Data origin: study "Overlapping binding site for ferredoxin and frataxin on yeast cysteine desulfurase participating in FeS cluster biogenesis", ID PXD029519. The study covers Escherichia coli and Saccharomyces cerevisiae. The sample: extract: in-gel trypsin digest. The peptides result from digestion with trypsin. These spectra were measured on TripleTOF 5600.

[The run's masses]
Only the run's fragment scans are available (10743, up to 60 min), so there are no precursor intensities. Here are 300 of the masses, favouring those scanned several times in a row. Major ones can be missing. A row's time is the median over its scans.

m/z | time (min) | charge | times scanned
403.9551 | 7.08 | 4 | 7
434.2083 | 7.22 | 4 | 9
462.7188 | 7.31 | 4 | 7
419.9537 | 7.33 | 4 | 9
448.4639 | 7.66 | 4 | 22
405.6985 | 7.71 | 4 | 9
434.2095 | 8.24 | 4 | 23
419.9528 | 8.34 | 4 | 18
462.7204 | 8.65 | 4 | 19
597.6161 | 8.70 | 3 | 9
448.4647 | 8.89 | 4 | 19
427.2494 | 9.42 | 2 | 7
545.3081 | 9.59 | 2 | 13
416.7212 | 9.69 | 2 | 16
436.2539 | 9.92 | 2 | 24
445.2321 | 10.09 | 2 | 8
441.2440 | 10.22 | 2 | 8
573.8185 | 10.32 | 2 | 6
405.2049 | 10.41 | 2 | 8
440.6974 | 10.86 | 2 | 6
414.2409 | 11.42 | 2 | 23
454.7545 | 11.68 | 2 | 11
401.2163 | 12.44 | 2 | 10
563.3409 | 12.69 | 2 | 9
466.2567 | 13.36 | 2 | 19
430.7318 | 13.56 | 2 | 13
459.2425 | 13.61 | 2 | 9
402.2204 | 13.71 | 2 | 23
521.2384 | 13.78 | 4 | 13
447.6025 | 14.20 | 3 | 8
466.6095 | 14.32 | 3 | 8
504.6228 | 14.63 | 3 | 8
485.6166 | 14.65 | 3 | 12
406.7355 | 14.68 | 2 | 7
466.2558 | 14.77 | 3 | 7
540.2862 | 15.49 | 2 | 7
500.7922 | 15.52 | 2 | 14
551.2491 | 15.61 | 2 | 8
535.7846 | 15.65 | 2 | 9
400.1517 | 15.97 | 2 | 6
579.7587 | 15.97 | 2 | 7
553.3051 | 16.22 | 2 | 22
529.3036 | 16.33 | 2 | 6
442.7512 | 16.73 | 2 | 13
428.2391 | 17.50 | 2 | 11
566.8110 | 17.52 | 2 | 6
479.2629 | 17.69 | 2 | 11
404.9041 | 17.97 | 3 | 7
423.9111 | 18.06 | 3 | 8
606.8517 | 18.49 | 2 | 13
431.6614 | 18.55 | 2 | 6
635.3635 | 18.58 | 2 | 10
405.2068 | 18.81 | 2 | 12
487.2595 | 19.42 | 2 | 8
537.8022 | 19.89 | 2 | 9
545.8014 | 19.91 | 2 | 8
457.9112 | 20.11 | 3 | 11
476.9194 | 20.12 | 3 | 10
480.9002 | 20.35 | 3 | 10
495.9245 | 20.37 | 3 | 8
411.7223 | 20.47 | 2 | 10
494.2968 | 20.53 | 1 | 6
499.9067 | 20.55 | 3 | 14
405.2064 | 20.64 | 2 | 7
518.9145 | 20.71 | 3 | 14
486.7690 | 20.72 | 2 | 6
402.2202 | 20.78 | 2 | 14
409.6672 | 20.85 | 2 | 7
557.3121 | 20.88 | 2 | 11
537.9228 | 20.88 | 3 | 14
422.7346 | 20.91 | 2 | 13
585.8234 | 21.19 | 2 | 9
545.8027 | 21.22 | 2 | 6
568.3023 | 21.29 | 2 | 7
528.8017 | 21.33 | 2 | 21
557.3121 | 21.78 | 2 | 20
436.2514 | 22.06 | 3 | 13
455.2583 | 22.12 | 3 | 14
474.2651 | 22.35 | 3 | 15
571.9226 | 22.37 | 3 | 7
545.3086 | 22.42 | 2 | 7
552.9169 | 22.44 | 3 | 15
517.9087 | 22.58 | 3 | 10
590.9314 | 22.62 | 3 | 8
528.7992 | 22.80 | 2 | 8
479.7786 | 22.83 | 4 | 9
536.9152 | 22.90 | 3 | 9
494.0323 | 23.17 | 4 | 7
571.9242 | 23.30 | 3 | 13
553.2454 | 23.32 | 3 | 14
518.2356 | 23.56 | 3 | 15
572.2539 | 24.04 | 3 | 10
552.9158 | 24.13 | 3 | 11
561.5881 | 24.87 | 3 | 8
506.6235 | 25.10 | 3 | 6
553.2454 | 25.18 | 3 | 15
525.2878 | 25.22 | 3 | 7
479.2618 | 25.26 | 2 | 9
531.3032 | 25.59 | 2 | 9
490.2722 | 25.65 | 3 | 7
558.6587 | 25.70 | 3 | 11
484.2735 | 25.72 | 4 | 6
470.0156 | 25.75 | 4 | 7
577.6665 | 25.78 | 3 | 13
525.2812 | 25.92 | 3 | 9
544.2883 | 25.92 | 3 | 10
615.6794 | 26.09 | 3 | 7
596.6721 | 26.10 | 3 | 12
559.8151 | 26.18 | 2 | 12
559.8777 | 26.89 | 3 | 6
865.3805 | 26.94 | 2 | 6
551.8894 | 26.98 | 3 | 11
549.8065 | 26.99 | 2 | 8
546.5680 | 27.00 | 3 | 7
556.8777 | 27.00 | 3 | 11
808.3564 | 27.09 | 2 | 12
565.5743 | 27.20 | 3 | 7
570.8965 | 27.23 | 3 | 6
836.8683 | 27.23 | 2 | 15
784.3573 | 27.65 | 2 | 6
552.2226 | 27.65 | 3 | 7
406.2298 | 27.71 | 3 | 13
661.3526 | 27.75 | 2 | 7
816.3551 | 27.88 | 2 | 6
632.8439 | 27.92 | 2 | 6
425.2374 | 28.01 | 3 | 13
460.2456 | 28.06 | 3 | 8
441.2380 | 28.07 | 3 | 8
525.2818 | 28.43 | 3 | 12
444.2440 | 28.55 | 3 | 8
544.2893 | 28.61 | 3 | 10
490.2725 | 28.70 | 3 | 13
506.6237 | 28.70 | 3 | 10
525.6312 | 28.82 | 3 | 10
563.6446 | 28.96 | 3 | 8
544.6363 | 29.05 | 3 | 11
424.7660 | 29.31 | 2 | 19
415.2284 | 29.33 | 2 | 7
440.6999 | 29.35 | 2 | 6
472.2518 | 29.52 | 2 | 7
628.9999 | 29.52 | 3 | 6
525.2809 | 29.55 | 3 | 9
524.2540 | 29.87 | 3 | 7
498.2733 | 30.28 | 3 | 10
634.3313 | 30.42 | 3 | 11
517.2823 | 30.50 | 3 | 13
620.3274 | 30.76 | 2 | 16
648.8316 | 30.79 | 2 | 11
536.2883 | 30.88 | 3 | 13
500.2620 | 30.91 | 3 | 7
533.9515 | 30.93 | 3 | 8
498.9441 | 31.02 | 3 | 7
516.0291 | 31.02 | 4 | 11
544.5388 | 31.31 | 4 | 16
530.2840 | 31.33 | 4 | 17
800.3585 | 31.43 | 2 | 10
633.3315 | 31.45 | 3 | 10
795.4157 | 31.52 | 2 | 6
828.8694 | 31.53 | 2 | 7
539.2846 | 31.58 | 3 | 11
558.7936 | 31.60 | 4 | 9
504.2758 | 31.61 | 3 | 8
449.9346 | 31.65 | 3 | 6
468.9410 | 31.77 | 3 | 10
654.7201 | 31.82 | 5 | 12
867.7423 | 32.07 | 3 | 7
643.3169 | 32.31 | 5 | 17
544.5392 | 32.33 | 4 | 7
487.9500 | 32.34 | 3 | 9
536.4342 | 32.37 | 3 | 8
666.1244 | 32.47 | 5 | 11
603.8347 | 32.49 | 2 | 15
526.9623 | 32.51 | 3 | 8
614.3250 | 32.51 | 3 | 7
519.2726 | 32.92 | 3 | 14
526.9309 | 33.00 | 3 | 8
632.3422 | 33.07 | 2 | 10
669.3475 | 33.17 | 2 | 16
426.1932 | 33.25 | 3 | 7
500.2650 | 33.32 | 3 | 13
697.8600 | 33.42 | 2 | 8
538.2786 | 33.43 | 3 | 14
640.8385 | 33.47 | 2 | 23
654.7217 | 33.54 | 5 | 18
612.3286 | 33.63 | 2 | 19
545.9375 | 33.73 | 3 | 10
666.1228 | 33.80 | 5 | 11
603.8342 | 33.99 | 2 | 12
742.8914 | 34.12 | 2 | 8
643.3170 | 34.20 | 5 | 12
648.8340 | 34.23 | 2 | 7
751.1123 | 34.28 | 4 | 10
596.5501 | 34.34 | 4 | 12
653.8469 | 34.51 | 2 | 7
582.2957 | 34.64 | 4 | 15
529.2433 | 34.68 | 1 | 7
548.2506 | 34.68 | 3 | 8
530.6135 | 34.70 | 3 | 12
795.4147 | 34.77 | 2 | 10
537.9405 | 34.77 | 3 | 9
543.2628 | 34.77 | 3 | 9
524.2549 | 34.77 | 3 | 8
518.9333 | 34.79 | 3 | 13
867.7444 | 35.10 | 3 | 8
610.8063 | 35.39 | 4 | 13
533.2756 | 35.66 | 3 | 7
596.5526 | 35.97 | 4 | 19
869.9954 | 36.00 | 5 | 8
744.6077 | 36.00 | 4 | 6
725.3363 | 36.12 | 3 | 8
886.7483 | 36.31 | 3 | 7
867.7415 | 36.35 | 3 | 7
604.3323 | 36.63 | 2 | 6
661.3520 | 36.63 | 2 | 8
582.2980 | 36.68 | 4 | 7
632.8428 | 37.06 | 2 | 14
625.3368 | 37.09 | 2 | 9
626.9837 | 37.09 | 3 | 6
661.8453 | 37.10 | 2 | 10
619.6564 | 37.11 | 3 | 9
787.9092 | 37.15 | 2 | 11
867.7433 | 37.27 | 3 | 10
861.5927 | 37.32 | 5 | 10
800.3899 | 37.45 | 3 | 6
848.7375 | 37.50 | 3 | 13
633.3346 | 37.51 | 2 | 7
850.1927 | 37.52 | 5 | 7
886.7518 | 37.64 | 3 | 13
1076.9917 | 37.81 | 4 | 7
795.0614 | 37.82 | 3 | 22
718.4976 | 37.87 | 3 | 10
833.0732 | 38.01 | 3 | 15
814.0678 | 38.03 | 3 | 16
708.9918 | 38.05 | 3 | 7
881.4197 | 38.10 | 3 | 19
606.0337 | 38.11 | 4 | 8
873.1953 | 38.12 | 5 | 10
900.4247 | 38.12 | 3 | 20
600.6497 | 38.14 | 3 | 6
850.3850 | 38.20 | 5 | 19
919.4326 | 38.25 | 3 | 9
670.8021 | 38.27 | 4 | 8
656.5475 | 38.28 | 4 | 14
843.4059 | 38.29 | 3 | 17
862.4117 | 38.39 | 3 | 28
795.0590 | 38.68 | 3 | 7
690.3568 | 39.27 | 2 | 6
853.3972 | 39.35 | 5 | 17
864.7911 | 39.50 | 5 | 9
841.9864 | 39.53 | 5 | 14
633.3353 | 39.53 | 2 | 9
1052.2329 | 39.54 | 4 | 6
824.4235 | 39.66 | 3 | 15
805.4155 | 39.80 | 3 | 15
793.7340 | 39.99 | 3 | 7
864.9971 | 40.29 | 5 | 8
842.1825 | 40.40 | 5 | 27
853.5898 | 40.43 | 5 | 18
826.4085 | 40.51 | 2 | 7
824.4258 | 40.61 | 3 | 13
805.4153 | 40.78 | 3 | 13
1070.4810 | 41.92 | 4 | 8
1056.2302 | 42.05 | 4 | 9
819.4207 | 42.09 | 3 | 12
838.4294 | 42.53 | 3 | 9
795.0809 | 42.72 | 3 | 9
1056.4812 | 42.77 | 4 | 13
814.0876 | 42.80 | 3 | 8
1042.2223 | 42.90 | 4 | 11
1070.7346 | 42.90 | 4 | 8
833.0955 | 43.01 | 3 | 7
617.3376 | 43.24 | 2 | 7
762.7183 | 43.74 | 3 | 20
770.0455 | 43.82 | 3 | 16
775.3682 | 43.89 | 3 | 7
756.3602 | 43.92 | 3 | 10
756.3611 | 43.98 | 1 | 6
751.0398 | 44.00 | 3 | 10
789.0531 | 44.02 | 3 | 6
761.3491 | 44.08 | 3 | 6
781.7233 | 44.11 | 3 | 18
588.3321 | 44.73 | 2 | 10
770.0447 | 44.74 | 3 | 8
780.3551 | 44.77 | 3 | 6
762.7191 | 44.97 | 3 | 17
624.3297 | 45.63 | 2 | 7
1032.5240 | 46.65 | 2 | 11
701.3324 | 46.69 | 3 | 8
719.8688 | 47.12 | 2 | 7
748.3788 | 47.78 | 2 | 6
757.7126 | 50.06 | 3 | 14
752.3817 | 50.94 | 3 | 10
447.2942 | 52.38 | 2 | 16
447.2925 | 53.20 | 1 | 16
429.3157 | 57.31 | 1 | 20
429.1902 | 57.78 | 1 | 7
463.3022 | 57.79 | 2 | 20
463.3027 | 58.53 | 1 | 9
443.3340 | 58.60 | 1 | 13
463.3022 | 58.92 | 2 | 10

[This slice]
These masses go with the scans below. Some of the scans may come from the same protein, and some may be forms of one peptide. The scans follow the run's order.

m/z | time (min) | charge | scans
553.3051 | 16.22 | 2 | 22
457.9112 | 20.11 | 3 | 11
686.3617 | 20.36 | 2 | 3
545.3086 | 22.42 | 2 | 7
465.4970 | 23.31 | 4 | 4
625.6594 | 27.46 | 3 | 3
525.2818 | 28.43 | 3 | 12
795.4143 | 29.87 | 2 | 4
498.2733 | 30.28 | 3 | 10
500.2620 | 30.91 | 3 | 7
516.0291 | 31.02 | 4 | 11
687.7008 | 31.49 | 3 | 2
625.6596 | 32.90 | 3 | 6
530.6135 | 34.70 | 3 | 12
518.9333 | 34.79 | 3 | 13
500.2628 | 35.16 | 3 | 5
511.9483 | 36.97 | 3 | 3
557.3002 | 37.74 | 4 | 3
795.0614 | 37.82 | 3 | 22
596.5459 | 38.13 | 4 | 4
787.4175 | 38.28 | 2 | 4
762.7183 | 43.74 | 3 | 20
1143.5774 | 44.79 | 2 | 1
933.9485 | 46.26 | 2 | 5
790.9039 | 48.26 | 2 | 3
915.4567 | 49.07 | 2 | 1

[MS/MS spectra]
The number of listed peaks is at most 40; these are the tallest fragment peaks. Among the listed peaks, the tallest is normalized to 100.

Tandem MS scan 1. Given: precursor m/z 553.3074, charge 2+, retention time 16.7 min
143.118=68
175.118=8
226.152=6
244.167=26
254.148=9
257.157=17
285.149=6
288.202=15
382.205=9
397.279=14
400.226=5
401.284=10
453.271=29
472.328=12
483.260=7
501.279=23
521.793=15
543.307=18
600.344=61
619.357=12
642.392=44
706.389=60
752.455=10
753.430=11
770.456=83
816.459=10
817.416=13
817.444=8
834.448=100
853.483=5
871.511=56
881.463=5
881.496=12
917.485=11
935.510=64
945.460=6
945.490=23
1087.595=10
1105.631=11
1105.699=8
Sequence: [Carbamidomethyl]-LTQSM[Oxidation]AIIR - 0.75; other - 0.25
Protein: Glutathione S-transferase class-mu 26 kDa isozyme (P08515, Schistosoma japonicum), if the peptide is right
Peaks accounted for: y1 = 175.118, y2 = 288.202, y3 = 401.284, y4 = 472.328, y5 = 619.357, y6 = 706.389, y7 = 834.448, y6-CH4SO = 642.392, y7-NH3 = 817.416, y8-H2O = 917.485, b2-H2O = 254.148, b3-H2O = 382.205, a1 = 143.118, a2 = 244.167

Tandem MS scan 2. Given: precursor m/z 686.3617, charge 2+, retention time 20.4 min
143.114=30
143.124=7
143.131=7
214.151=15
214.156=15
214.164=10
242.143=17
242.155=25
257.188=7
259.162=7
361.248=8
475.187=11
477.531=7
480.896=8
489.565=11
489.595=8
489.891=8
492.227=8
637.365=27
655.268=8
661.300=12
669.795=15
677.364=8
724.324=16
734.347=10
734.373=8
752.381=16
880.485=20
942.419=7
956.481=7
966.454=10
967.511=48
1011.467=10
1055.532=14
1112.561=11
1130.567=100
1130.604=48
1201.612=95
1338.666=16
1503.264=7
Sequence: [Carbamidomethyl]-IAYSKDFETLK - 0.85; other - 0.15
Protein: Glutathione S-transferase class-mu 26 kDa isozyme (P08515, Schistosoma japonicum)
Peaks accounted for: y3 = 361.248, y5 = 637.365, y6 = 752.381, y7 = 880.485, y8 = 967.511, y9 = 1130.567, y10 = 1201.612, b8 = 1011.467, y6-H2O = 734.373, y9-H2O = 1112.561, a2 = 214.156, precursor-H2O 2+ = 677.364

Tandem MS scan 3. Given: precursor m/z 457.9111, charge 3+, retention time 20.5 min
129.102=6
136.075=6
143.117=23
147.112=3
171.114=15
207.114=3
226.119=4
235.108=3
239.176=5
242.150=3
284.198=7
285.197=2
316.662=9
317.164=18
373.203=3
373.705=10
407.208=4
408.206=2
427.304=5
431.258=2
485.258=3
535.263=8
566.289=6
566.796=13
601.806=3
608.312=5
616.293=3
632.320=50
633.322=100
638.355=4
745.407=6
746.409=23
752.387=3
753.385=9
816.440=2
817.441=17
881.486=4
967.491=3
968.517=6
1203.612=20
Sequence: [Carbamidomethyl]-IAYSKDFETLK - 0.40; other - 0.60
Protein: Glutathione S-transferase class-mu 26 kDa isozyme (P08515, Schistosoma japonicum), if the peptide is right
Peaks accounted for: y1 = 147.112, y6 = 752.387, y8 = 967.491, b1 = 171.114, b2 = 242.150, y1-H2O = 129.102, a1 = 143.117, Y immonium = 136.075

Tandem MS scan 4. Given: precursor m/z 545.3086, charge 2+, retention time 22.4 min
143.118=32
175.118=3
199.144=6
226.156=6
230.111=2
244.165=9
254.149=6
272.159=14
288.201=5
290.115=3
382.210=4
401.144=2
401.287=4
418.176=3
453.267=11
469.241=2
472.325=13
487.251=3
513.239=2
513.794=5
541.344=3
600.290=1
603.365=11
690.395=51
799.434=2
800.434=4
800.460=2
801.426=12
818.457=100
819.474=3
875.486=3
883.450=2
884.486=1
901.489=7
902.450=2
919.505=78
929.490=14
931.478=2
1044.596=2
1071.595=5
Sequence: [Carbamidomethyl]-LTQSMAIIR - 0.80; other - 0.20
Protein: Glutathione S-transferase class-mu 26 kDa isozyme (P08515, Schistosoma japonicum), if the peptide is right
Peaks accounted for: y1 = 175.118, y2 = 288.201, y3 = 401.287, y4 = 472.325, y5 = 603.365, y6 = 690.395, y7 = 818.457, y8 = 919.505, b2 = 272.159, b4 = 487.251, y7-H2O = 800.434, y7-NH3 = 801.426, y8-H2O = 901.489, b2-H2O = 254.149, b3-H2O = 382.210, b4-H2O = 469.241, b5-H2O = 600.290, a1 = 143.118, a2 = 244.165, internal SMA = 290.115, internal QSMA = 418.176

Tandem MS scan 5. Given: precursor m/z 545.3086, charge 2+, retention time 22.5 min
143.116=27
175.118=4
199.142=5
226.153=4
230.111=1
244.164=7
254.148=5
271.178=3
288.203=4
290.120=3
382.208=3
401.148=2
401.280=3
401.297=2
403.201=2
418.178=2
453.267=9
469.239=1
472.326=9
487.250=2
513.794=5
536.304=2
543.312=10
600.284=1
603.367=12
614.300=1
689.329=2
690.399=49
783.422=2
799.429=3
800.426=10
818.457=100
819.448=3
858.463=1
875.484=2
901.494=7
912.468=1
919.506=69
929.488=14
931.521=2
Sequence: [Carbamidomethyl]-LTQSMAIIR - 0.90
Protein: Glutathione S-transferase class-mu 26 kDa isozyme (P08515, Schistosoma japonicum)
Peaks accounted for: y1 = 175.118, y2 = 288.203, y4 = 472.326, y5 = 603.367, y6 = 690.399, y7 = 818.457, y8 = 919.506, b4 = 487.250, b6 = 689.329, y2-NH3 = 271.178, y8-H2O = 901.494, b2-H2O = 254.148, b3-H2O = 382.208, b4-H2O = 469.239, b5-H2O = 600.284, a1 = 143.116, a2 = 244.164, precursor-H2O 2+ = 536.304, internal SMA = 290.120, internal SMAI = 403.201, internal QSMA = 418.178

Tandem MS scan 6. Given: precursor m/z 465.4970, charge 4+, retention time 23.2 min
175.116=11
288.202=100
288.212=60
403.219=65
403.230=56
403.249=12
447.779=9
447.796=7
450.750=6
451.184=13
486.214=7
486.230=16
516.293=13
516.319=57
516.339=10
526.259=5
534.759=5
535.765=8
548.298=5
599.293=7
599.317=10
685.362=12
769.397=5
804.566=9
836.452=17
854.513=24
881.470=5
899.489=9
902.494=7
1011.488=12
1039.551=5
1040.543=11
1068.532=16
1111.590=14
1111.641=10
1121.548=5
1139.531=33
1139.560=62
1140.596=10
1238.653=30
Sequence: ERAEISM[Carbamidomethyl]LEGAVLDIR - 0.30; ERAEISMLE[Carbamidomethyl]GAVLDIR - 0.10; other - 0.60
Positional isomers that this scan does not fully resolve.
Protein: Glutathione S-transferase class-mu 26 kDa isozyme (P08515, Schistosoma japonicum), if the peptide is right
Peaks accounted for, taking the likeliest candidate: y1 = 175.116, y2 = 288.202, y3 = 403.230, y4 = 516.319, b4 = 486.230, b5 = 599.317

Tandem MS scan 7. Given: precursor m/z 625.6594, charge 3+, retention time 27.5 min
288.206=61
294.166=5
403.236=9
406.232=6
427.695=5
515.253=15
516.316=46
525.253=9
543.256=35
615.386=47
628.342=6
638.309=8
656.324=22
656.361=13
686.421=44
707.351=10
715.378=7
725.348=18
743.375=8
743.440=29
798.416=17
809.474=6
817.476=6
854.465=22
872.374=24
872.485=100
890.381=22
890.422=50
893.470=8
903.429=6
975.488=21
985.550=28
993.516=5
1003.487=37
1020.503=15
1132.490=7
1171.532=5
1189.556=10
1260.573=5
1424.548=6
Sequence: E[Carbamidomethyl]RAEISM[Oxidation]LEGAVLDIR - 0.25; ERAE[Carbamidomethyl]ISM[Oxidation]LEGAVLDIR - 0.25; [Carbamidomethyl]-ERAEISM[Oxidation]LEGAVLDIR - 0.20; other - 0.30
Positional isomers that this scan does not fully resolve.
Protein: Glutathione S-transferase class-mu 26 kDa isozyme (P08515, Schistosoma japonicum), if the peptide is right
Peaks accounted for, taking the likeliest candidate: y2 = 288.206, y3 = 403.236, y4 = 516.316, y5 = 615.386, y6 = 686.421, y7 = 743.440, y8 = 872.485, y9 = 985.550, b4 = 543.256, b5 = 656.324, b6 = 743.375, b8 = 1003.487, b10 = 1189.556, b11 = 1260.573, y8-H2O = 854.465, b6-H2O = 725.348, b10-H2O = 1171.532, a5 = 628.342, a6 = 715.378

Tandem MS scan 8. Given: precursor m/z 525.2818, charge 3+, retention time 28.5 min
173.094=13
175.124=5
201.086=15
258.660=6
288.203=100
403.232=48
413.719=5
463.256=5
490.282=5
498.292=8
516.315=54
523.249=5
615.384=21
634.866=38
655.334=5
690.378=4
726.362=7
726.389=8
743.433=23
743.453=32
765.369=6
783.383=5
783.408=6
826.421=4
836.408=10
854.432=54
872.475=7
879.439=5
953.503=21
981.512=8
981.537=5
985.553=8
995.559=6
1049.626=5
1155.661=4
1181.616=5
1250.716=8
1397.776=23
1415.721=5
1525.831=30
Sequence: AEISM[Carbamidomethyl]LEGAVLDIR - 0.60; other - 0.40
Protein: Glutathione S-transferase class-mu 26 kDa isozyme (P08515, Schistosoma japonicum), if the peptide is right
Peaks accounted for: y2 = 288.203, y3 = 403.232, y4 = 516.315, y4 2+ = 258.660, y5 = 615.384, y7 = 743.433, y8 = 872.475, y9 = 985.553, b2 = 201.086, a2 = 173.094

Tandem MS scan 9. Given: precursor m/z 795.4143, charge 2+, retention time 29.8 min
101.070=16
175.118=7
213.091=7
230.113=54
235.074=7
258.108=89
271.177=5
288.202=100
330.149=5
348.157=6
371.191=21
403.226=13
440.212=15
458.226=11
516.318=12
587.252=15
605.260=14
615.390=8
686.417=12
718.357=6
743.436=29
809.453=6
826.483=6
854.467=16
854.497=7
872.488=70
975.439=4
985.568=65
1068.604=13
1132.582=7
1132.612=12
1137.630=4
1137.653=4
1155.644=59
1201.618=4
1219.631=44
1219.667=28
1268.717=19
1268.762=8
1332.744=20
Sequence: [Carbamidomethyl]-AEISM[Oxidation]LEGAVLDIR - 0.65; AE[Carbamidomethyl]ISM[Oxidation]LEGAVLDIR - 0.05; other - 0.30
Positional isomers that this scan does not fully resolve.
Protein: Glutathione S-transferase class-mu 26 kDa isozyme (P08515, Schistosoma japonicum), if the peptide is right
Peaks accounted for, taking the likeliest candidate: y1 = 175.118, y2 = 288.202, y3 = 403.226, y4 = 516.318, y5 = 615.390, y6 = 686.417, y7 = 743.436, y8 = 872.488, y9 = 985.568, y10 = 1132.612, y11 = 1219.631, y12 = 1332.744, b2 = 258.108, b3 = 371.191, b4 = 458.226, b5 = 605.260, b6 = 718.357, b9 = 975.439, y2-NH3 = 271.177, y8-H2O = 854.467, y10-CH4SO = 1068.604, y11-H2O = 1201.618, y12-CH4SO = 1268.717, b4-H2O = 440.212, b5-H2O = 587.252, a1 = 101.070, a2 = 230.113, internal SM[Oxidation] = 235.074, internal ISM[Oxidation]-H2O = 330.149, internal ISM[Oxidation] = 348.157

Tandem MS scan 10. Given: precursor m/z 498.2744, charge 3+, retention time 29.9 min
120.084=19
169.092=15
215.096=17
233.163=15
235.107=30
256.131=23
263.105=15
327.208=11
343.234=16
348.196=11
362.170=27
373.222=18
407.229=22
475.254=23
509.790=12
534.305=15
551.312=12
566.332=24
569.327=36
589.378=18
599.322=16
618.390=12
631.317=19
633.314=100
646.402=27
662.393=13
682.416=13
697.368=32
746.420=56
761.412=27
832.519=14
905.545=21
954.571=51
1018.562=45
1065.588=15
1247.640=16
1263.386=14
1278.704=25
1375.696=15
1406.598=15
Sequence: VDFLSK[Carbamidomethyl]LPEM[Oxidation]LK - 0.55; other - 0.45
Protein: Glutathione S-transferase class-mu 26 kDa isozyme (P08515, Schistosoma japonicum), if the peptide is right
Peaks accounted for: y3 = 407.229, y6 = 746.420, y8 = 1018.562, y8 2+ = 509.790, y9 2+ = 566.332, y10 = 1278.704, y11 2+ = 697.368, b3 = 362.170, b4 = 475.254, y3-CH4SO = 343.234, y5-CH4SO = 569.327, y6-CH4SO = 682.416

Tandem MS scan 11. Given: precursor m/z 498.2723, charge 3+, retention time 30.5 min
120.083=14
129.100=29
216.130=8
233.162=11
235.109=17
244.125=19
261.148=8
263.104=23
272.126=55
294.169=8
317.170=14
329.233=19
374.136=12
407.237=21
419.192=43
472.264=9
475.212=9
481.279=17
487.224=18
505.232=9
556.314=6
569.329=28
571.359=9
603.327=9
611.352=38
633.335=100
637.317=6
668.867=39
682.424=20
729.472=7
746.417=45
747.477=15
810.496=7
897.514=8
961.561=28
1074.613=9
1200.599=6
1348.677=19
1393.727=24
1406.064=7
Sequence: [Carbamidomethyl]-VDFLSKLPEM[Oxidation]LK - 0.70; other - 0.30
Protein: Glutathione S-transferase class-mu 26 kDa isozyme (P08515, Schistosoma japonicum), if the peptide is right
Peaks accounted for: y3 = 407.237, y5 = 633.335, y5 2+ = 317.170, y6 = 746.417, y8 = 961.561, y8 2+ = 481.279, y9 = 1074.613, y10 2+ = 611.352, y11 2+ = 668.867, b2 = 272.126, b3 = 419.192, y5-CH4SO = 569.329, y8-H2O 2+ = 472.264, a1 = 129.100, a2 = 244.125, internal DF-CO = 235.109, internal DF = 263.104, internal LPEM[Oxidation] = 487.224, F immonium = 120.083

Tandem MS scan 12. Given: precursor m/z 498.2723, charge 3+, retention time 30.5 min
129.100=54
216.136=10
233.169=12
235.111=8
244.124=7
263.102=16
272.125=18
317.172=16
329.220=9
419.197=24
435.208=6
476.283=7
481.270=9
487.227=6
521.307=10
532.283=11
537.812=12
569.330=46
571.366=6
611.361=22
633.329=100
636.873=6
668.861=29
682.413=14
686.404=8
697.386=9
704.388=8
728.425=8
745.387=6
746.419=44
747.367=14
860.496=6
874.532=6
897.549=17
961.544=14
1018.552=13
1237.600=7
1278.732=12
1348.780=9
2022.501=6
Sequence: [Carbamidomethyl]-VDFLSKLPEM[Oxidation]LK - 0.50; VD[Carbamidomethyl]FLSKLPEM[Oxidation]LK - 0.20; other - 0.30
Positional isomers that this scan does not fully resolve.
Protein: Glutathione S-transferase class-mu 26 kDa isozyme (P08515, Schistosoma japonicum), if the peptide is right
Peaks accounted for, taking the likeliest candidate: y5 = 633.329, y5 2+ = 317.172, y6 = 746.419, y8 = 961.544, y8 2+ = 481.270, y9 2+ = 537.812, y10 2+ = 611.361, y11 2+ = 668.861, b2 = 272.125, b3 = 419.197, b4 = 532.283, b7 = 860.496, y5-CH4SO = 569.330, y8-CH4SO = 897.549, y11-CH4SO 2+ = 636.873, a1 = 129.100, internal SK = 216.136, internal LSK = 329.220, internal LPEM[Oxidation] = 487.227

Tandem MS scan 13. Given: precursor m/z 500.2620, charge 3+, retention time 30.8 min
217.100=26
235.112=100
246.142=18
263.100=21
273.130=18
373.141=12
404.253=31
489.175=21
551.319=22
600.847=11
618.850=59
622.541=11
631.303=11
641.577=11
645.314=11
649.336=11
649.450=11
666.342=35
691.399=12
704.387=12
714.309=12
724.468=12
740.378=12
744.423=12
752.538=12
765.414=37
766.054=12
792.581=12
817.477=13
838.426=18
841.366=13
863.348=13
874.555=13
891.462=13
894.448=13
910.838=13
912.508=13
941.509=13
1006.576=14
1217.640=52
Sequence: unidentified

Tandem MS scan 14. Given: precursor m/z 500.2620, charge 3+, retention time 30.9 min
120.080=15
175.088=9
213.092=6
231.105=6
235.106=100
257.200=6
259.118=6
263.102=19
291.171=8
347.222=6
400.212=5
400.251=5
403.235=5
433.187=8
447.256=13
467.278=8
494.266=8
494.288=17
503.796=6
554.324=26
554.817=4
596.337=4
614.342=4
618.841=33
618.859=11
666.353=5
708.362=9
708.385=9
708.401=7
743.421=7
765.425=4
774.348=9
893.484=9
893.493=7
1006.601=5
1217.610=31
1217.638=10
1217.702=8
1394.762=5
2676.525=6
Sequence: DFETLK[Carbamidomethyl]VDFLSK - 0.30; DFETLKVD[Carbamidomethyl]FLSK - 0.10; other - 0.60
Positional isomers that this scan does not fully resolve.
Protein: Glutathione S-transferase class-mu 26 kDa isozyme (P08515, Schistosoma japonicum), if the peptide is right
Peaks accounted for, taking the likeliest candidate: y3 = 347.222, y4 = 494.288, y6 = 708.385, y7 = 893.493, y7 2+ = 447.256, y8 = 1006.601, y8 2+ = 503.796, y9 2+ = 554.324, y10 2+ = 618.841, b2 = 263.102, b6-NH3 = 774.348, a2 = 235.106, precursor-H2O 3+ = 494.266, internal TLK[Carbamidomethyl] = 400.251, F immonium = 120.080

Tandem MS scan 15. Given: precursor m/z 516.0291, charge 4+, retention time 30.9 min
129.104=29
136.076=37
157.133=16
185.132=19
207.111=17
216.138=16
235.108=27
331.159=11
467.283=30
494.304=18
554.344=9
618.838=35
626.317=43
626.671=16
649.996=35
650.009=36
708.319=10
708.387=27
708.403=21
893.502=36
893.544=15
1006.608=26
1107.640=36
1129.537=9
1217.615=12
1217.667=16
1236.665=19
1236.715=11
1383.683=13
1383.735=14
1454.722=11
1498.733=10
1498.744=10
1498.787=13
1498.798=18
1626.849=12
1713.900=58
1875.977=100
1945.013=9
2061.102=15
Sequence: IAYSKDFETLK[Carbamidomethyl]VDFLSK - 0.70; other - 0.30
Protein: Glutathione S-transferase class-mu 26 kDa isozyme (P08515, Schistosoma japonicum), if the peptide is right
Peaks accounted for: y4 = 494.304, y6 = 708.387, y7 = 893.502, y8 = 1006.608, y9 = 1107.640, y10 = 1236.665, y10 2+ = 618.838, y11 = 1383.735, y12 = 1498.787, y13 = 1626.849, y14 = 1713.900, y15 3+ = 626.317, y16 3+ = 650.009, b2 = 185.132, y2-H2O = 216.138, b6-NH3 2+ = 331.159, a2 = 157.133, internal AY-CO = 207.111, internal AY = 235.108, Y immonium = 136.076

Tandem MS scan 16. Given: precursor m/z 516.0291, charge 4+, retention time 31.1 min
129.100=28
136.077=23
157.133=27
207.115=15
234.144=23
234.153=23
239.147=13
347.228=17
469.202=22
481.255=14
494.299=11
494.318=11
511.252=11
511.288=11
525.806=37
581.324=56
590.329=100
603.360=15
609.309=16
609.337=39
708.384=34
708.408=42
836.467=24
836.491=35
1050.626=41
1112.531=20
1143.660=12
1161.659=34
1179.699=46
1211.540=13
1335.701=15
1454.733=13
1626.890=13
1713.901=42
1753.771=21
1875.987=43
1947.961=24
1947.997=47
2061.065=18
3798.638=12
Sequence: [Carbamidomethyl]-IAYSKDFETLKVDFLSK - 0.45; IAYSKD[Carbamidomethyl]FETLKVDFLSK - 0.15; IAYSK[Carbamidomethyl]DFETLKVDFLSK - 0.10; other - 0.30
Positional isomers that this scan does not fully resolve.
Protein: Glutathione S-transferase class-mu 26 kDa isozyme (P08515, Schistosoma japonicum), if the peptide is right
Peaks accounted for, taking the likeliest candidate: y2 = 234.144, y3 = 347.228, y4 = 494.299, y6 = 708.384, y7 = 836.491, y9 = 1050.626, y9 2+ = 525.806, y10 2+ = 590.329, y12 3+ = 481.255, b9 = 1112.531, y10-H2O = 1161.659, y10-H2O 2+ = 581.324, b11-H2O = 1335.701, Y immonium = 136.077

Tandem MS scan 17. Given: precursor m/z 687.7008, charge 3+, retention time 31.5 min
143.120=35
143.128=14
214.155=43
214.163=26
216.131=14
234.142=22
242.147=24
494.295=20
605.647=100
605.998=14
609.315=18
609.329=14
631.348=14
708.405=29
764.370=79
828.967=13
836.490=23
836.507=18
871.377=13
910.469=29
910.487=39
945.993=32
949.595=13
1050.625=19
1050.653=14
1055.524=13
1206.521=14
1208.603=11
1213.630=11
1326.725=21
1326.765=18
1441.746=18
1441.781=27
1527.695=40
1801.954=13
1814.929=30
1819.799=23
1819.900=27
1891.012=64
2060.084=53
Compared with scan 2, the neutral mass is about 689.37 Da heavier. Shifted by that mass: scan 2's y3 to 1050.625 (y9 here), y5 to 1326.725 (y11 here), y6 to 1441.746 (y12 here), y10 to 1891.012 (y16 here).
Sequence: [Carbamidomethyl]-IAYSKDFETLKVDFLSK - 0.85; other - 0.15
Protein: Glutathione S-transferase class-mu 26 kDa isozyme (P08515, Schistosoma japonicum)
Peaks accounted for: y2 = 234.142, y4 = 494.295, y5 = 609.329, y6 = 708.405, y7 = 836.490, y9 = 1050.625, y11 = 1326.725, y12 = 1441.746, y15 2+ = 910.469, y16 = 1891.012, y16 2+ = 945.993, b2 = 242.147, y2-H2O = 216.131, y15-H2O = 1801.954, b10-NH3 = 1208.603, a1 = 143.120, a2 = 214.155

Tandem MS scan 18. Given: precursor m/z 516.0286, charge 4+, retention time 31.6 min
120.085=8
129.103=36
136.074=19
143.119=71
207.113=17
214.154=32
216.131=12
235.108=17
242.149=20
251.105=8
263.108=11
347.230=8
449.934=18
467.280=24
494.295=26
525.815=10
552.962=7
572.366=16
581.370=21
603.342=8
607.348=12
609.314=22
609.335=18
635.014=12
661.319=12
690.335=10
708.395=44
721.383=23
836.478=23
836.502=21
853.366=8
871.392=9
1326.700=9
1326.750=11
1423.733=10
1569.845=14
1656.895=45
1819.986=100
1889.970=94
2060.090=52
Same neutral mass as scan 17, in a different charge state and at about the same time. The peaks in common include that scan's b2, y4, y5, y6, y7 and y11.
Sequence: [Carbamidomethyl]-IAYSKDFETLKVDFLSK - 0.65; other - 0.35
Protein: Glutathione S-transferase class-mu 26 kDa isozyme (P08515, Schistosoma japonicum), if the peptide is right
Peaks accounted for: y3 = 347.230, y4 = 494.295, y5 = 609.314, y6 = 708.395, y7 = 836.478, y9 2+ = 525.815, y11 = 1326.750, y12 2+ = 721.383, y13 = 1569.845, y14 = 1656.895, y14 3+ = 552.962, b2 = 242.149, y1-H2O = 129.103, y2-H2O = 216.131, y12-H2O = 1423.733, a1 = 143.119, a2 = 214.154, internal AY-CO = 207.113, internal AY = 235.108, Y immonium = 136.074

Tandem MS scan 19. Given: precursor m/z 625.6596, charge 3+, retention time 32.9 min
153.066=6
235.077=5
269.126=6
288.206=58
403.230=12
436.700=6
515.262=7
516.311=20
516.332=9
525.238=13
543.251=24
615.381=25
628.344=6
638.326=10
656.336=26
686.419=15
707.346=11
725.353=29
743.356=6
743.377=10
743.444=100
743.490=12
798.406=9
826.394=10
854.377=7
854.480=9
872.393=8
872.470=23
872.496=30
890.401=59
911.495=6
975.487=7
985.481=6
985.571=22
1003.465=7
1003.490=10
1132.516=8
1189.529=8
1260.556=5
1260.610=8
Sequence: [Carbamidomethyl]-ERAEISM[Oxidation]LEGAVLDIR - 0.40; ERAE[Carbamidomethyl]ISM[Oxidation]LEGAVLDIR - 0.20; E[Carbamidomethyl]RAEISM[Oxidation]LEGAVLDIR - 0.05; other - 0.35
Positional isomers that this scan does not fully resolve.
Protein: Glutathione S-transferase class-mu 26 kDa isozyme (P08515, Schistosoma japonicum), if the peptide is right
Peaks accounted for, taking the likeliest candidate: y2 = 288.206, y3 = 403.230, y4 = 516.311, y5 = 615.381, y6 = 686.419, y7 = 743.444, y8 = 872.496, y9 = 985.571, b4 = 543.251, b5 = 656.336, b6 = 743.377, b7 = 890.401, b8 = 1003.490, b9 = 1132.516, b10 = 1189.529, b11 = 1260.610, y8-H2O = 854.480, b4-H2O = 525.238, b5-H2O = 638.326, b6-H2O = 725.353, b7-H2O = 872.393, b7-H2O 2+ = 436.700, b8-H2O = 985.481, a5 = 628.344, a8 = 975.487, internal SM[Oxidation] = 235.077

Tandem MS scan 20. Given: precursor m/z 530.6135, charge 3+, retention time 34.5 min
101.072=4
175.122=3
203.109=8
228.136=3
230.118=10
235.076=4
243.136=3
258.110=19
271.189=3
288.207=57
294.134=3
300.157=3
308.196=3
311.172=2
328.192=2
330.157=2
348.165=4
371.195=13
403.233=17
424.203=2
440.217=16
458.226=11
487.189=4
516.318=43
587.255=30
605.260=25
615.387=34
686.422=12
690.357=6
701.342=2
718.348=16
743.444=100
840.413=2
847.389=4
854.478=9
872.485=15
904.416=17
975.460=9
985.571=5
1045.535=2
Sequence: [Carbamidomethyl]-AEISM[Oxidation]LEGAVLDIR - 0.65; AE[Carbamidomethyl]ISM[Oxidation]LEGAVLDIR - 0.10; other - 0.25
Positional isomers that this scan does not fully resolve.
Protein: Glutathione S-transferase class-mu 26 kDa isozyme (P08515, Schistosoma japonicum), if the peptide is right
Peaks accounted for, taking the likeliest candidate: y1 = 175.122, y2 = 288.207, y3 = 403.233, y4 = 516.318, y5 = 615.387, y5 2+ = 308.196, y6 = 686.422, y7 = 743.444, y8 = 872.485, y9 = 985.571, b2 = 258.110, b3 = 371.195, b4 = 458.226, b5 = 605.260, b6 = 718.348, b7 = 847.389, b8 = 904.416, b9 = 975.460, y8-H2O = 854.478, b4-H2O = 440.217, b5-H2O = 587.255, b8-CH4SO = 840.413, a1 = 101.072, a2 = 230.118, a6 = 690.357, internal GAV = 228.136, internal SM[Oxidation] = 235.076, internal EI = 243.136, internal LEG = 300.157

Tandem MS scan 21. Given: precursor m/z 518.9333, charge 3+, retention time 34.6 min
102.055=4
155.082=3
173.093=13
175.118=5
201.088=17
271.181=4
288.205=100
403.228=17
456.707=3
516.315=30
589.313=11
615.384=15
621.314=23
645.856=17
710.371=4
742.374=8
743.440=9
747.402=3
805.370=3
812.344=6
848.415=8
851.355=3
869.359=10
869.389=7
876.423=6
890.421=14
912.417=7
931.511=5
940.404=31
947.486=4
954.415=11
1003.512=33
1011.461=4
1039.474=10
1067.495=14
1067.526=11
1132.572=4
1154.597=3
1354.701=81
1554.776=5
Sequence: AEISM[Oxidation]LEGAVLDIR with a sodium ion in place of a proton (+21.982 Da); the site is not settled - 0.90
Protein: Glutathione S-transferase class-mu 26 kDa isozyme (P08515, Schistosoma japonicum)
Peaks accounted for: y1 = 175.118, y2 = 288.205, y3 = 403.228, y4 = 516.315, y5 = 615.384, y7 = 743.440, y10 = 1154.597, y11 2+ = 621.314, y12 = 1354.701, y13 2+ = 742.374, b2 = 201.088, b7 = 812.344, b8 = 869.359, b9 = 940.404, b10 = 1039.474, y2-NH3 = 271.181, y11-CH4SO 2+ = 589.313, b8-CH4SO = 805.370, b8-H2O = 851.355, a2 = 173.093, a9 = 912.417, precursor = 1554.776, E immonium = 102.055

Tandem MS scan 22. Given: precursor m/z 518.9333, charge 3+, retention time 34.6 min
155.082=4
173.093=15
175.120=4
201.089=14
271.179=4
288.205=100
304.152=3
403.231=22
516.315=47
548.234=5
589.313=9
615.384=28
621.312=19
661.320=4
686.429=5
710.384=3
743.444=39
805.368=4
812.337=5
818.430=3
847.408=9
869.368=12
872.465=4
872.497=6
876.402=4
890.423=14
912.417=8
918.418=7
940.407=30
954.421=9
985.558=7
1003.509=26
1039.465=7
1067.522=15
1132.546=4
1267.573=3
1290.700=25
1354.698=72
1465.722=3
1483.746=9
Sequence: no peptide assigned

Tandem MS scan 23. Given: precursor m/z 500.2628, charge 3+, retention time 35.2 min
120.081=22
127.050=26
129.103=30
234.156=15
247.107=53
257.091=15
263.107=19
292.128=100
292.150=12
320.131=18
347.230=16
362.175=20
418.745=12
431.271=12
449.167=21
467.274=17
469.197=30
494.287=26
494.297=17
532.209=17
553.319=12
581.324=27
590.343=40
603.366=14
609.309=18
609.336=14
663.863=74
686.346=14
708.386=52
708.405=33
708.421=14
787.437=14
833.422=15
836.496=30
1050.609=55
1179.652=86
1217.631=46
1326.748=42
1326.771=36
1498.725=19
Sequence: D[Carbamidomethyl]FETLKVDFLSK - 0.45; [Carbamidomethyl]-DFETLKVDFLSK - 0.40
Positional isomers that this scan does not fully resolve.
Protein: Glutathione S-transferase class-mu 26 kDa isozyme (P08515, Schistosoma japonicum)
Peaks accounted for, taking the likeliest candidate: y3 = 347.230, y4 = 494.297, y5 = 609.336, y6 = 708.386, y7 = 836.496, y7 2+ = 418.745, y9 = 1050.609, y10 = 1179.652, y10 2+ = 590.343, y11 = 1326.748, y11 2+ = 663.863, b3 = 449.167, y1-H2O = 129.103, y10-H2O 2+ = 581.324, b4-H2O = 532.209, a2 = 292.128, F immonium = 120.081

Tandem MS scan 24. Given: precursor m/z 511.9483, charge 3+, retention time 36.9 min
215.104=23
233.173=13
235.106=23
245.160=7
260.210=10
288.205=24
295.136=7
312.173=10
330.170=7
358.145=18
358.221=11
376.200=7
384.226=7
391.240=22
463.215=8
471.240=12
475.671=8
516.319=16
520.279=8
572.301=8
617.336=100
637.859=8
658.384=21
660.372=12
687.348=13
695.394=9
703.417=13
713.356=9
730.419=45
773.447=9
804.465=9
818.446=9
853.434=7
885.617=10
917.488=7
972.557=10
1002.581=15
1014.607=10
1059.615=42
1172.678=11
Sequence: VDFLSK[Glutaryl]LPEMLK - 0.90
Protein: Glutathione S-transferase class-mu 26 kDa isozyme (P08515, Schistosoma japonicum)
Peaks accounted for: y3 = 391.240, y4 = 520.279, y5 = 617.336, y6 = 730.419, y7 = 972.557, y9 = 1172.678, y10 2+ = 660.372, b2 = 215.104, b7 = 917.488, b9 2+ = 572.301, internal PEM = 358.145

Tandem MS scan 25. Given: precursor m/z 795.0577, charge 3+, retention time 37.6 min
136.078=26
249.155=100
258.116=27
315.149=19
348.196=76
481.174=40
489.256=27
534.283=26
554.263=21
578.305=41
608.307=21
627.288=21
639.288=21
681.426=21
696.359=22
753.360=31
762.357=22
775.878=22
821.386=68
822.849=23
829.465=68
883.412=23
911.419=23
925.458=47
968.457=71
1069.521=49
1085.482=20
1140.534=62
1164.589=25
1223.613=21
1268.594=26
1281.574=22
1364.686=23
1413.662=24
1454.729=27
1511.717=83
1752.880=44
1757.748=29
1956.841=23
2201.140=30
Sequence: YIAWPLQGWQATFGGGDH[Carbamidomethyl]PPK - 0.20; YIAWPLQGWQATFGGGD[Carbamidomethyl]HPPK - 0.15; other - 0.65
Positional isomers that this scan does not fully resolve.
Protein: Glutathione S-transferase class-mu 26 kDa isozyme (P08515, Schistosoma japonicum), if the peptide is right
Peaks accounted for, taking the likeliest candidate: y8 = 821.386, y9 = 968.457, y10 = 1069.521, y11 = 1140.534, y12 = 1268.594, y14 = 1511.717, y16 = 1752.880, y17 2+ = 925.458, b3 = 348.196, b4 = 534.283, a2 = 249.155, internal WQ = 315.149, Y immonium = 136.078

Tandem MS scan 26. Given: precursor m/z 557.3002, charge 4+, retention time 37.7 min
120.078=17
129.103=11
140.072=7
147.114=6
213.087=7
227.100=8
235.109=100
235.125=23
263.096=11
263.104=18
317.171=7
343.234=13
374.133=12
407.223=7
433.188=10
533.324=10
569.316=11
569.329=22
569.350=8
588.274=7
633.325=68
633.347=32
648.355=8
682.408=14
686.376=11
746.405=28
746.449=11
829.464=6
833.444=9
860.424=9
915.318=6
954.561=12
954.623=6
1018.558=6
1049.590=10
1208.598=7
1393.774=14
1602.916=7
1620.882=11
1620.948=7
Sequence: DFETLKVDFLSK[Carbamidomethyl]LPEM[Oxidation]LK - 0.35; other - 0.65
Protein: Glutathione S-transferase class-mu 26 kDa isozyme (P08515, Schistosoma japonicum), if the peptide is right
Peaks accounted for: y1 = 147.114, y5 = 633.325, y5 2+ = 317.171, y6 = 746.405, y8 = 1018.558, y13 = 1620.882, b2 = 263.104, b7 = 833.444, b10 = 1208.598, y1-H2O = 129.103, y3-CH4SO = 343.234, y5-CH4SO = 569.329, y6-CH4SO = 682.408, y8-CH4SO = 954.561, y13-H2O = 1602.916, b3-H2O = 374.133, b5-H2O = 588.274, a2 = 235.109, internal PE = 227.100, F immonium = 120.078

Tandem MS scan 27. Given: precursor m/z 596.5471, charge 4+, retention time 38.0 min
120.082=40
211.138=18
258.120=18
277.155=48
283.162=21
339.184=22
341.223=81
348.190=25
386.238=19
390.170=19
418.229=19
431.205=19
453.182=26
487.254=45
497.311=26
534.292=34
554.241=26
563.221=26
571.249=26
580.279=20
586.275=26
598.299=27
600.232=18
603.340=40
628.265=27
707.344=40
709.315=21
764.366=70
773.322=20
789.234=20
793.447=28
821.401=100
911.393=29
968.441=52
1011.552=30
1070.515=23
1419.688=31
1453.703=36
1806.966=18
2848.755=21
Sequence: YIAWPLQGWQATFGGGDH[Carbamidomethyl]PPK - 0.25; YIAWPLQGWQATFGGGD[Carbamidomethyl]HPPK - 0.15; other - 0.60
Positional isomers that this scan does not fully resolve.
Protein: Glutathione S-transferase class-mu 26 kDa isozyme (P08515, Schistosoma japonicum), if the peptide is right
Peaks accounted for, taking the likeliest candidate: y3 = 341.223, y6 = 707.344, y7 = 764.366, y8 = 821.401, y9 = 968.441, b2 = 277.155, b3 = 348.190, b19 2+ = 1070.515, F immonium = 120.082

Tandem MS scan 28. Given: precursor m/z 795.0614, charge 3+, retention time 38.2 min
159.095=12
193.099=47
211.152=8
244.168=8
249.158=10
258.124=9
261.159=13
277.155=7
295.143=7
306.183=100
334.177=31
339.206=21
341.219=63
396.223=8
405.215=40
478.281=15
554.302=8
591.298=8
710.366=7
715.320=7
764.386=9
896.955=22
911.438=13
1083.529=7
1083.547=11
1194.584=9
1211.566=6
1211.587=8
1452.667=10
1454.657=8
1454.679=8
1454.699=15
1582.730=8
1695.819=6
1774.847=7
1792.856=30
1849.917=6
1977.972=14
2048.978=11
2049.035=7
Sequence: [Carbamidomethyl]-YIAWPLQGWQATFGGGDHPPK - 0.70; other - 0.30
Protein: Glutathione S-transferase class-mu 26 kDa isozyme (P08515, Schistosoma japonicum), if the peptide is right
Peaks accounted for: y2 = 244.168, y3 = 341.219, y4 = 478.281, y9 = 911.438, y11 = 1083.529, y12 = 1211.587, y14 = 1454.679, y15 = 1582.730, y16 = 1695.819, y17 = 1792.856, y17 2+ = 896.955, b2 = 334.177, b3 = 405.215, b4 = 591.298, y17-H2O = 1774.847, b12-H2O = 1454.699, a1 = 193.099, a2 = 306.183, internal AW = 258.124, internal PLQ = 339.206, internal PLQG = 396.223, internal PLQGWQ = 710.366

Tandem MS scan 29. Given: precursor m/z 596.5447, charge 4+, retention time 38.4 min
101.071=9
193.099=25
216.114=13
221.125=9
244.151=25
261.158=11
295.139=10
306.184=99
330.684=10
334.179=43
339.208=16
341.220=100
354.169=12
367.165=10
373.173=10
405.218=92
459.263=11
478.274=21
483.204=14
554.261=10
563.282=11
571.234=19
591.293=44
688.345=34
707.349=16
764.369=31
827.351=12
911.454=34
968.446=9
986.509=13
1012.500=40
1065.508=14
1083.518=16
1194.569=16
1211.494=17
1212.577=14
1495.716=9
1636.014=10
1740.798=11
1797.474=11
Sequence: [Carbamidomethyl]-YIAWPLQGWQATFGGGDHPPK - 0.75; other - 0.25
Protein: Glutathione S-transferase class-mu 26 kDa isozyme (P08515, Schistosoma japonicum), if the peptide is right
Peaks accounted for: y3 = 341.220, y4 = 478.274, y7 = 707.349, y8 = 764.369, y9 = 911.454, y10 = 1012.500, y11 = 1083.518, b2 = 334.179, b3 = 405.218, b4 = 591.293, b5 = 688.345, b8 = 986.509, y11-H2O = 1065.508, y12-NH3 = 1194.569, a1 = 193.099, a2 = 306.184, Q immonium = 101.071

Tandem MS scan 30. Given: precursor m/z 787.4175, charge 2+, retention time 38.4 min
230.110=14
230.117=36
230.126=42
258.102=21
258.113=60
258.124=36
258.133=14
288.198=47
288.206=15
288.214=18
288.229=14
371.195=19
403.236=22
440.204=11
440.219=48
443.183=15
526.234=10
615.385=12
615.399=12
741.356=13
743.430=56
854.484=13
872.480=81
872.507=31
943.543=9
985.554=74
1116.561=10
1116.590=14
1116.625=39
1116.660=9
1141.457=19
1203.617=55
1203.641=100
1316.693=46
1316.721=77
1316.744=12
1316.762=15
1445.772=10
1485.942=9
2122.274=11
Against scan 21, this peptide measures about 19.04 Da heavier. The peaks in common include scan 21's y2, y3, y5 and y7.
Sequence: [Carbamidomethyl]-AEISMLEGAVLDIR - 0.80; AE[Carbamidomethyl]ISMLEGAVLDIR - 0.05; other - 0.15
Positional isomers that this scan does not fully resolve.
Protein: Glutathione S-transferase class-mu 26 kDa isozyme (P08515, Schistosoma japonicum)
Peaks accounted for, taking the likeliest candidate: y2 = 288.206, y3 = 403.236, y5 = 615.385, y7 = 743.430, y8 = 872.480, y9 = 985.554, y10 = 1116.625, y11 = 1203.641, y12 = 1316.721, y13 = 1445.772, b2 = 258.113, b3 = 371.195, y8-H2O = 854.484, b4-H2O = 440.219, a2 = 230.117

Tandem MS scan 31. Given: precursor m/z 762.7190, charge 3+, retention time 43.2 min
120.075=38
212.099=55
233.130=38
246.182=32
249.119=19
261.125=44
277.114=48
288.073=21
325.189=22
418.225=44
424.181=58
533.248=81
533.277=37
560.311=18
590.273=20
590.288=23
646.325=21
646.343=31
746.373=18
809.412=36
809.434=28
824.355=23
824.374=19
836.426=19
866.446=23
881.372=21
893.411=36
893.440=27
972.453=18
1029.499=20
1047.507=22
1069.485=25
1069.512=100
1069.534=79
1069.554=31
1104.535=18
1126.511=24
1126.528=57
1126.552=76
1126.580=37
Sequence: FELGLE[Carbamidomethyl]FPNLPYYIDGDVK - 0.90
Protein: Glutathione S-transferase class-mu 26 kDa isozyme (P08515, Schistosoma japonicum)
Peaks accounted for: y2 = 246.182, y4 = 418.225, y5 = 533.248, y6 = 646.343, y7 = 809.412, y8 = 972.453, y9 = 1069.512, b2 = 277.114, b5 = 560.311, b6 = 746.373, b7 = 893.440, b9 = 1104.535, a2 = 249.119, internal PNL = 325.189

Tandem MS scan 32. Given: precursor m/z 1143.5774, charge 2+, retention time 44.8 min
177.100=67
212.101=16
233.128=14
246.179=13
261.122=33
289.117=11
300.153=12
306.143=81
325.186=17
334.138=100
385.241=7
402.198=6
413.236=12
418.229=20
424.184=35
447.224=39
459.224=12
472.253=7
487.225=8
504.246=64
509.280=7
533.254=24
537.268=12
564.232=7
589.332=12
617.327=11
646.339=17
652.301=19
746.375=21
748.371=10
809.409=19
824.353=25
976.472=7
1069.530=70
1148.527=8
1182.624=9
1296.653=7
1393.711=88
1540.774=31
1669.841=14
Same neutral mass as scan 31, in a different charge state, but 2 min later. A modification may sit on another residue here, which would move the fragments between the two sites. The peaks in common include scan 31's b6, y2, y4, y5, y6, y7 and y9.
Sequence: [Carbamidomethyl]-FELGLEFPNLPYYIDGDVK - 0.70; other - 0.30
Protein: Glutathione S-transferase class-mu 26 kDa isozyme (P08515, Schistosoma japonicum), if the peptide is right
Peaks accounted for: y2 = 246.179, y4 = 418.229, y5 = 533.254, y6 = 646.339, y7 = 809.409, y9 = 1069.530, y10 = 1182.624, y11 = 1296.653, y12 = 1393.711, y13 = 1540.774, y14 = 1669.841, b2 = 334.138, b3 = 447.224, b4 = 504.246, b5 = 617.327, b6 = 746.375, a1 = 177.100, a2 = 306.143, a5 = 589.332, internal PY-CO = 233.128, internal PY = 261.122, internal PNL = 325.186, internal FPNL = 472.253, internal LPYY = 537.268, internal PYYID = 652.301, internal PNLPYY = 748.371

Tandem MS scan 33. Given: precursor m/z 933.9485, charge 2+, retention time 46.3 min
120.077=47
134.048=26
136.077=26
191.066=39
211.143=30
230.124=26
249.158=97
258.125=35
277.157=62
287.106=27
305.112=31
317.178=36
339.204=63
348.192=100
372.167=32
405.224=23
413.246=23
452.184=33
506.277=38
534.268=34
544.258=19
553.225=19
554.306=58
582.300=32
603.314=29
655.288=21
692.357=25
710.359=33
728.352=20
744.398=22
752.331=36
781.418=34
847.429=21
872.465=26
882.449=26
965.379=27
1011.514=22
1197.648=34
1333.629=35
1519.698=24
Sequence: YIAWPLQGWQATFGGGD - 0.99
Protein: Glutathione S-transferase class-mu 26 kDa isozyme (P08515, Schistosoma japonicum)
Peaks accounted for: y2 = 191.066, y4 = 305.112, y5 = 452.184, y6 = 553.225, y8 = 752.331, y13 = 1333.629, y14 = 1519.698, b2 = 277.157, b3 = 348.192, b4 = 534.268, b6 = 744.398, b7 = 872.465, a2 = 249.158, a4 = 506.277, internal PL = 211.143, internal AW = 258.125, internal PLQ = 339.204, internal QGW = 372.167, internal PLQGW = 582.300, internal PLQGWQ = 710.359, Y immonium = 136.077

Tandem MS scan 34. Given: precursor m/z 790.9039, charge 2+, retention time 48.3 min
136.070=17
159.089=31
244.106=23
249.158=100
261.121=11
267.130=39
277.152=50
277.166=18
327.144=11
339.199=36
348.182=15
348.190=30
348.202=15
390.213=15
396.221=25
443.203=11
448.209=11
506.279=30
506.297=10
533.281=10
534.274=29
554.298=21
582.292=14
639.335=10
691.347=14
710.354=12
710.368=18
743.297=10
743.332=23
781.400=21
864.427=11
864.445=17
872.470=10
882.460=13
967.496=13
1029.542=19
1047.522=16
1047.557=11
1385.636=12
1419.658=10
Against scan 33, this peptide measures about 286.09 Da lighter. The peaks in common include that scan's b2, b3, b4 and b7. Moved by the same mass: scan 33's y6 to 267.130 (y2 here), y13 to 1047.522 (y9 here).
Sequence: YIAWPLQGWQATF - 0.65; other - 0.35
Protein: Glutathione S-transferase class-mu 26 kDa isozyme (P08515, Schistosoma japonicum), if the peptide is right
Peaks accounted for: y2 = 267.130, y9 = 1047.522, b2 = 277.152, b3 = 348.190, b4 = 534.274, b7 = 872.470, a2 = 249.158, internal PLQ = 339.199, internal PLQG = 396.221, internal GWQA = 443.203, internal PLQGWQ = 710.354, W immonium = 159.089

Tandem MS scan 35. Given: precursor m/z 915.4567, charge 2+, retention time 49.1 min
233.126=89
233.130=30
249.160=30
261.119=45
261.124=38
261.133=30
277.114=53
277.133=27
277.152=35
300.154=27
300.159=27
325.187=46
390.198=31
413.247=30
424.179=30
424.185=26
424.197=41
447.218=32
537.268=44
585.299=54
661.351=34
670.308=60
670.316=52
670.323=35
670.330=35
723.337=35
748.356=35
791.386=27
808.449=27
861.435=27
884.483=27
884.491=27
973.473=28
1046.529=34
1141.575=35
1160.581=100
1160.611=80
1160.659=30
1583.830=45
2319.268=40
Sequence: FELGLEFPNLPYYID - 0.60; other - 0.40
Protein: Glutathione S-transferase class-mu 26 kDa isozyme (P08515, Schistosoma japonicum), if the peptide is right
Peaks accounted for: y5 = 670.308, y9 = 1141.575, b2 = 277.114, b3 = 390.198, b4 = 447.218, b10 = 1160.611

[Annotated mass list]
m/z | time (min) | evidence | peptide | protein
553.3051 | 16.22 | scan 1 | [Carbamidomethyl]-LTQSM[Oxidation]AIIR (uncertain) | Glutathione S-transferase class-mu 26 kDa isozyme (P08515), if the peptide is right
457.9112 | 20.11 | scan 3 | [Carbamidomethyl]-IAYSKDFETLK (only a guess) | Glutathione S-transferase class-mu 26 kDa isozyme (P08515), if the peptide is right
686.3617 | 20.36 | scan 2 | [Carbamidomethyl]-IAYSKDFETLK | Glutathione S-transferase class-mu 26 kDa isozyme (P08515)
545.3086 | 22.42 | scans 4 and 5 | [Carbamidomethyl]-LTQSMAIIR | Glutathione S-transferase class-mu 26 kDa isozyme (P08515)
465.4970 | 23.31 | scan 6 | ERAEISM[Carbamidomethyl]LEGAVLDIR (only a guess) | Glutathione S-transferase class-mu 26 kDa isozyme (P08515), if the peptide is right
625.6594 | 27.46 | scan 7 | E[Carbamidomethyl]RAEISM[Oxidation]LEGAVLDIR (only a guess) | Glutathione S-transferase class-mu 26 kDa isozyme (P08515), if the peptide is right
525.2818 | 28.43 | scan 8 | AEISM[Carbamidomethyl]LEGAVLDIR (uncertain) | Glutathione S-transferase class-mu 26 kDa isozyme (P08515), if the peptide is right
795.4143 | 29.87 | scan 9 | [Carbamidomethyl]-AEISM[Oxidation]LEGAVLDIR (uncertain) | Glutathione S-transferase class-mu 26 kDa isozyme (P08515), if the peptide is right
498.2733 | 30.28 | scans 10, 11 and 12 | [Carbamidomethyl]-VDFLSKLPEM[Oxidation]LK (uncertain) | Glutathione S-transferase class-mu 26 kDa isozyme (P08515), if the peptide is right
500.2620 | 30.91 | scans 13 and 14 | DFETLK[Carbamidomethyl]VDFLSK (only a guess) | Glutathione S-transferase class-mu 26 kDa isozyme (P08515), if the peptide is right
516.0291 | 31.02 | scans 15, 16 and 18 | IAYSKDFETLK[Carbamidomethyl]VDFLSK (uncertain) | Glutathione S-transferase class-mu 26 kDa isozyme (P08515), if the peptide is right
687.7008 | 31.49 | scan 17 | [Carbamidomethyl]-IAYSKDFETLKVDFLSK | Glutathione S-transferase class-mu 26 kDa isozyme (P08515)
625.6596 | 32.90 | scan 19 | [Carbamidomethyl]-ERAEISM[Oxidation]LEGAVLDIR (only a guess) | Glutathione S-transferase class-mu 26 kDa isozyme (P08515), if the peptide is right
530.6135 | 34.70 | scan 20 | [Carbamidomethyl]-AEISM[Oxidation]LEGAVLDIR (uncertain) | Glutathione S-transferase class-mu 26 kDa isozyme (P08515), if the peptide is right
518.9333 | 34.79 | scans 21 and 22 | AEISM[Oxidation]LEGAVLDIR and a sodium ion in place of a proton (+21.982 Da), position not fixed by the fragments | Glutathione S-transferase class-mu 26 kDa isozyme (P08515)
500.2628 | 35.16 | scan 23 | D[Carbamidomethyl]FETLKVDFLSK (site uncertain) | Glutathione S-transferase class-mu 26 kDa isozyme (P08515)
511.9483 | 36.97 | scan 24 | VDFLSK[Glutaryl]LPEMLK | Glutathione S-transferase class-mu 26 kDa isozyme (P08515)
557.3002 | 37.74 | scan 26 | DFETLKVDFLSK[Carbamidomethyl]LPEM[Oxidation]LK (only a guess) | Glutathione S-transferase class-mu 26 kDa isozyme (P08515), if the peptide is right
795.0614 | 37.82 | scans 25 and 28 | [Carbamidomethyl]-YIAWPLQGWQATFGGGDHPPK (uncertain) | Glutathione S-transferase class-mu 26 kDa isozyme (P08515), if the peptide is right
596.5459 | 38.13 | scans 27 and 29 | [Carbamidomethyl]-YIAWPLQGWQATFGGGDHPPK (uncertain) | Glutathione S-transferase class-mu 26 kDa isozyme (P08515), if the peptide is right
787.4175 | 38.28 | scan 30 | [Carbamidomethyl]-AEISMLEGAVLDIR (site uncertain) | Glutathione S-transferase class-mu 26 kDa isozyme (P08515)
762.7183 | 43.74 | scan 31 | FELGLE[Carbamidomethyl]FPNLPYYIDGDVK | Glutathione S-transferase class-mu 26 kDa isozyme (P08515)
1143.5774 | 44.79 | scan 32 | [Carbamidomethyl]-FELGLEFPNLPYYIDGDVK (uncertain) | Glutathione S-transferase class-mu 26 kDa isozyme (P08515), if the peptide is right
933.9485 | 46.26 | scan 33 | YIAWPLQGWQATFGGGD | Glutathione S-transferase class-mu 26 kDa isozyme (P08515)
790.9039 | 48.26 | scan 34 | YIAWPLQGWQATF (uncertain) | Glutathione S-transferase class-mu 26 kDa isozyme (P08515), if the peptide is right
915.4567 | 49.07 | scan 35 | FELGLEFPNLPYYID (uncertain) | Glutathione S-transferase class-mu 26 kDa isozyme (P08515), if the peptide is right

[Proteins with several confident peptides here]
- Scans 2, 5, 17, 21, 23, 24, 30, 31 and 33: 8 peptides of Glutathione S-transferase class-mu 26 kDa isozyme (P08515, Schistosoma japonicum). These scans cover residues 46-73, 90-103, 109-131 and 198-214 of its 218 residues. Scans 1, 3, 4, 6, 7, 8, 9, 10, 11, 12, 14, 15, 16, 18, 19, 20, 25, 26, 27, 28, 29, 32, 34 and 35 may belong here too.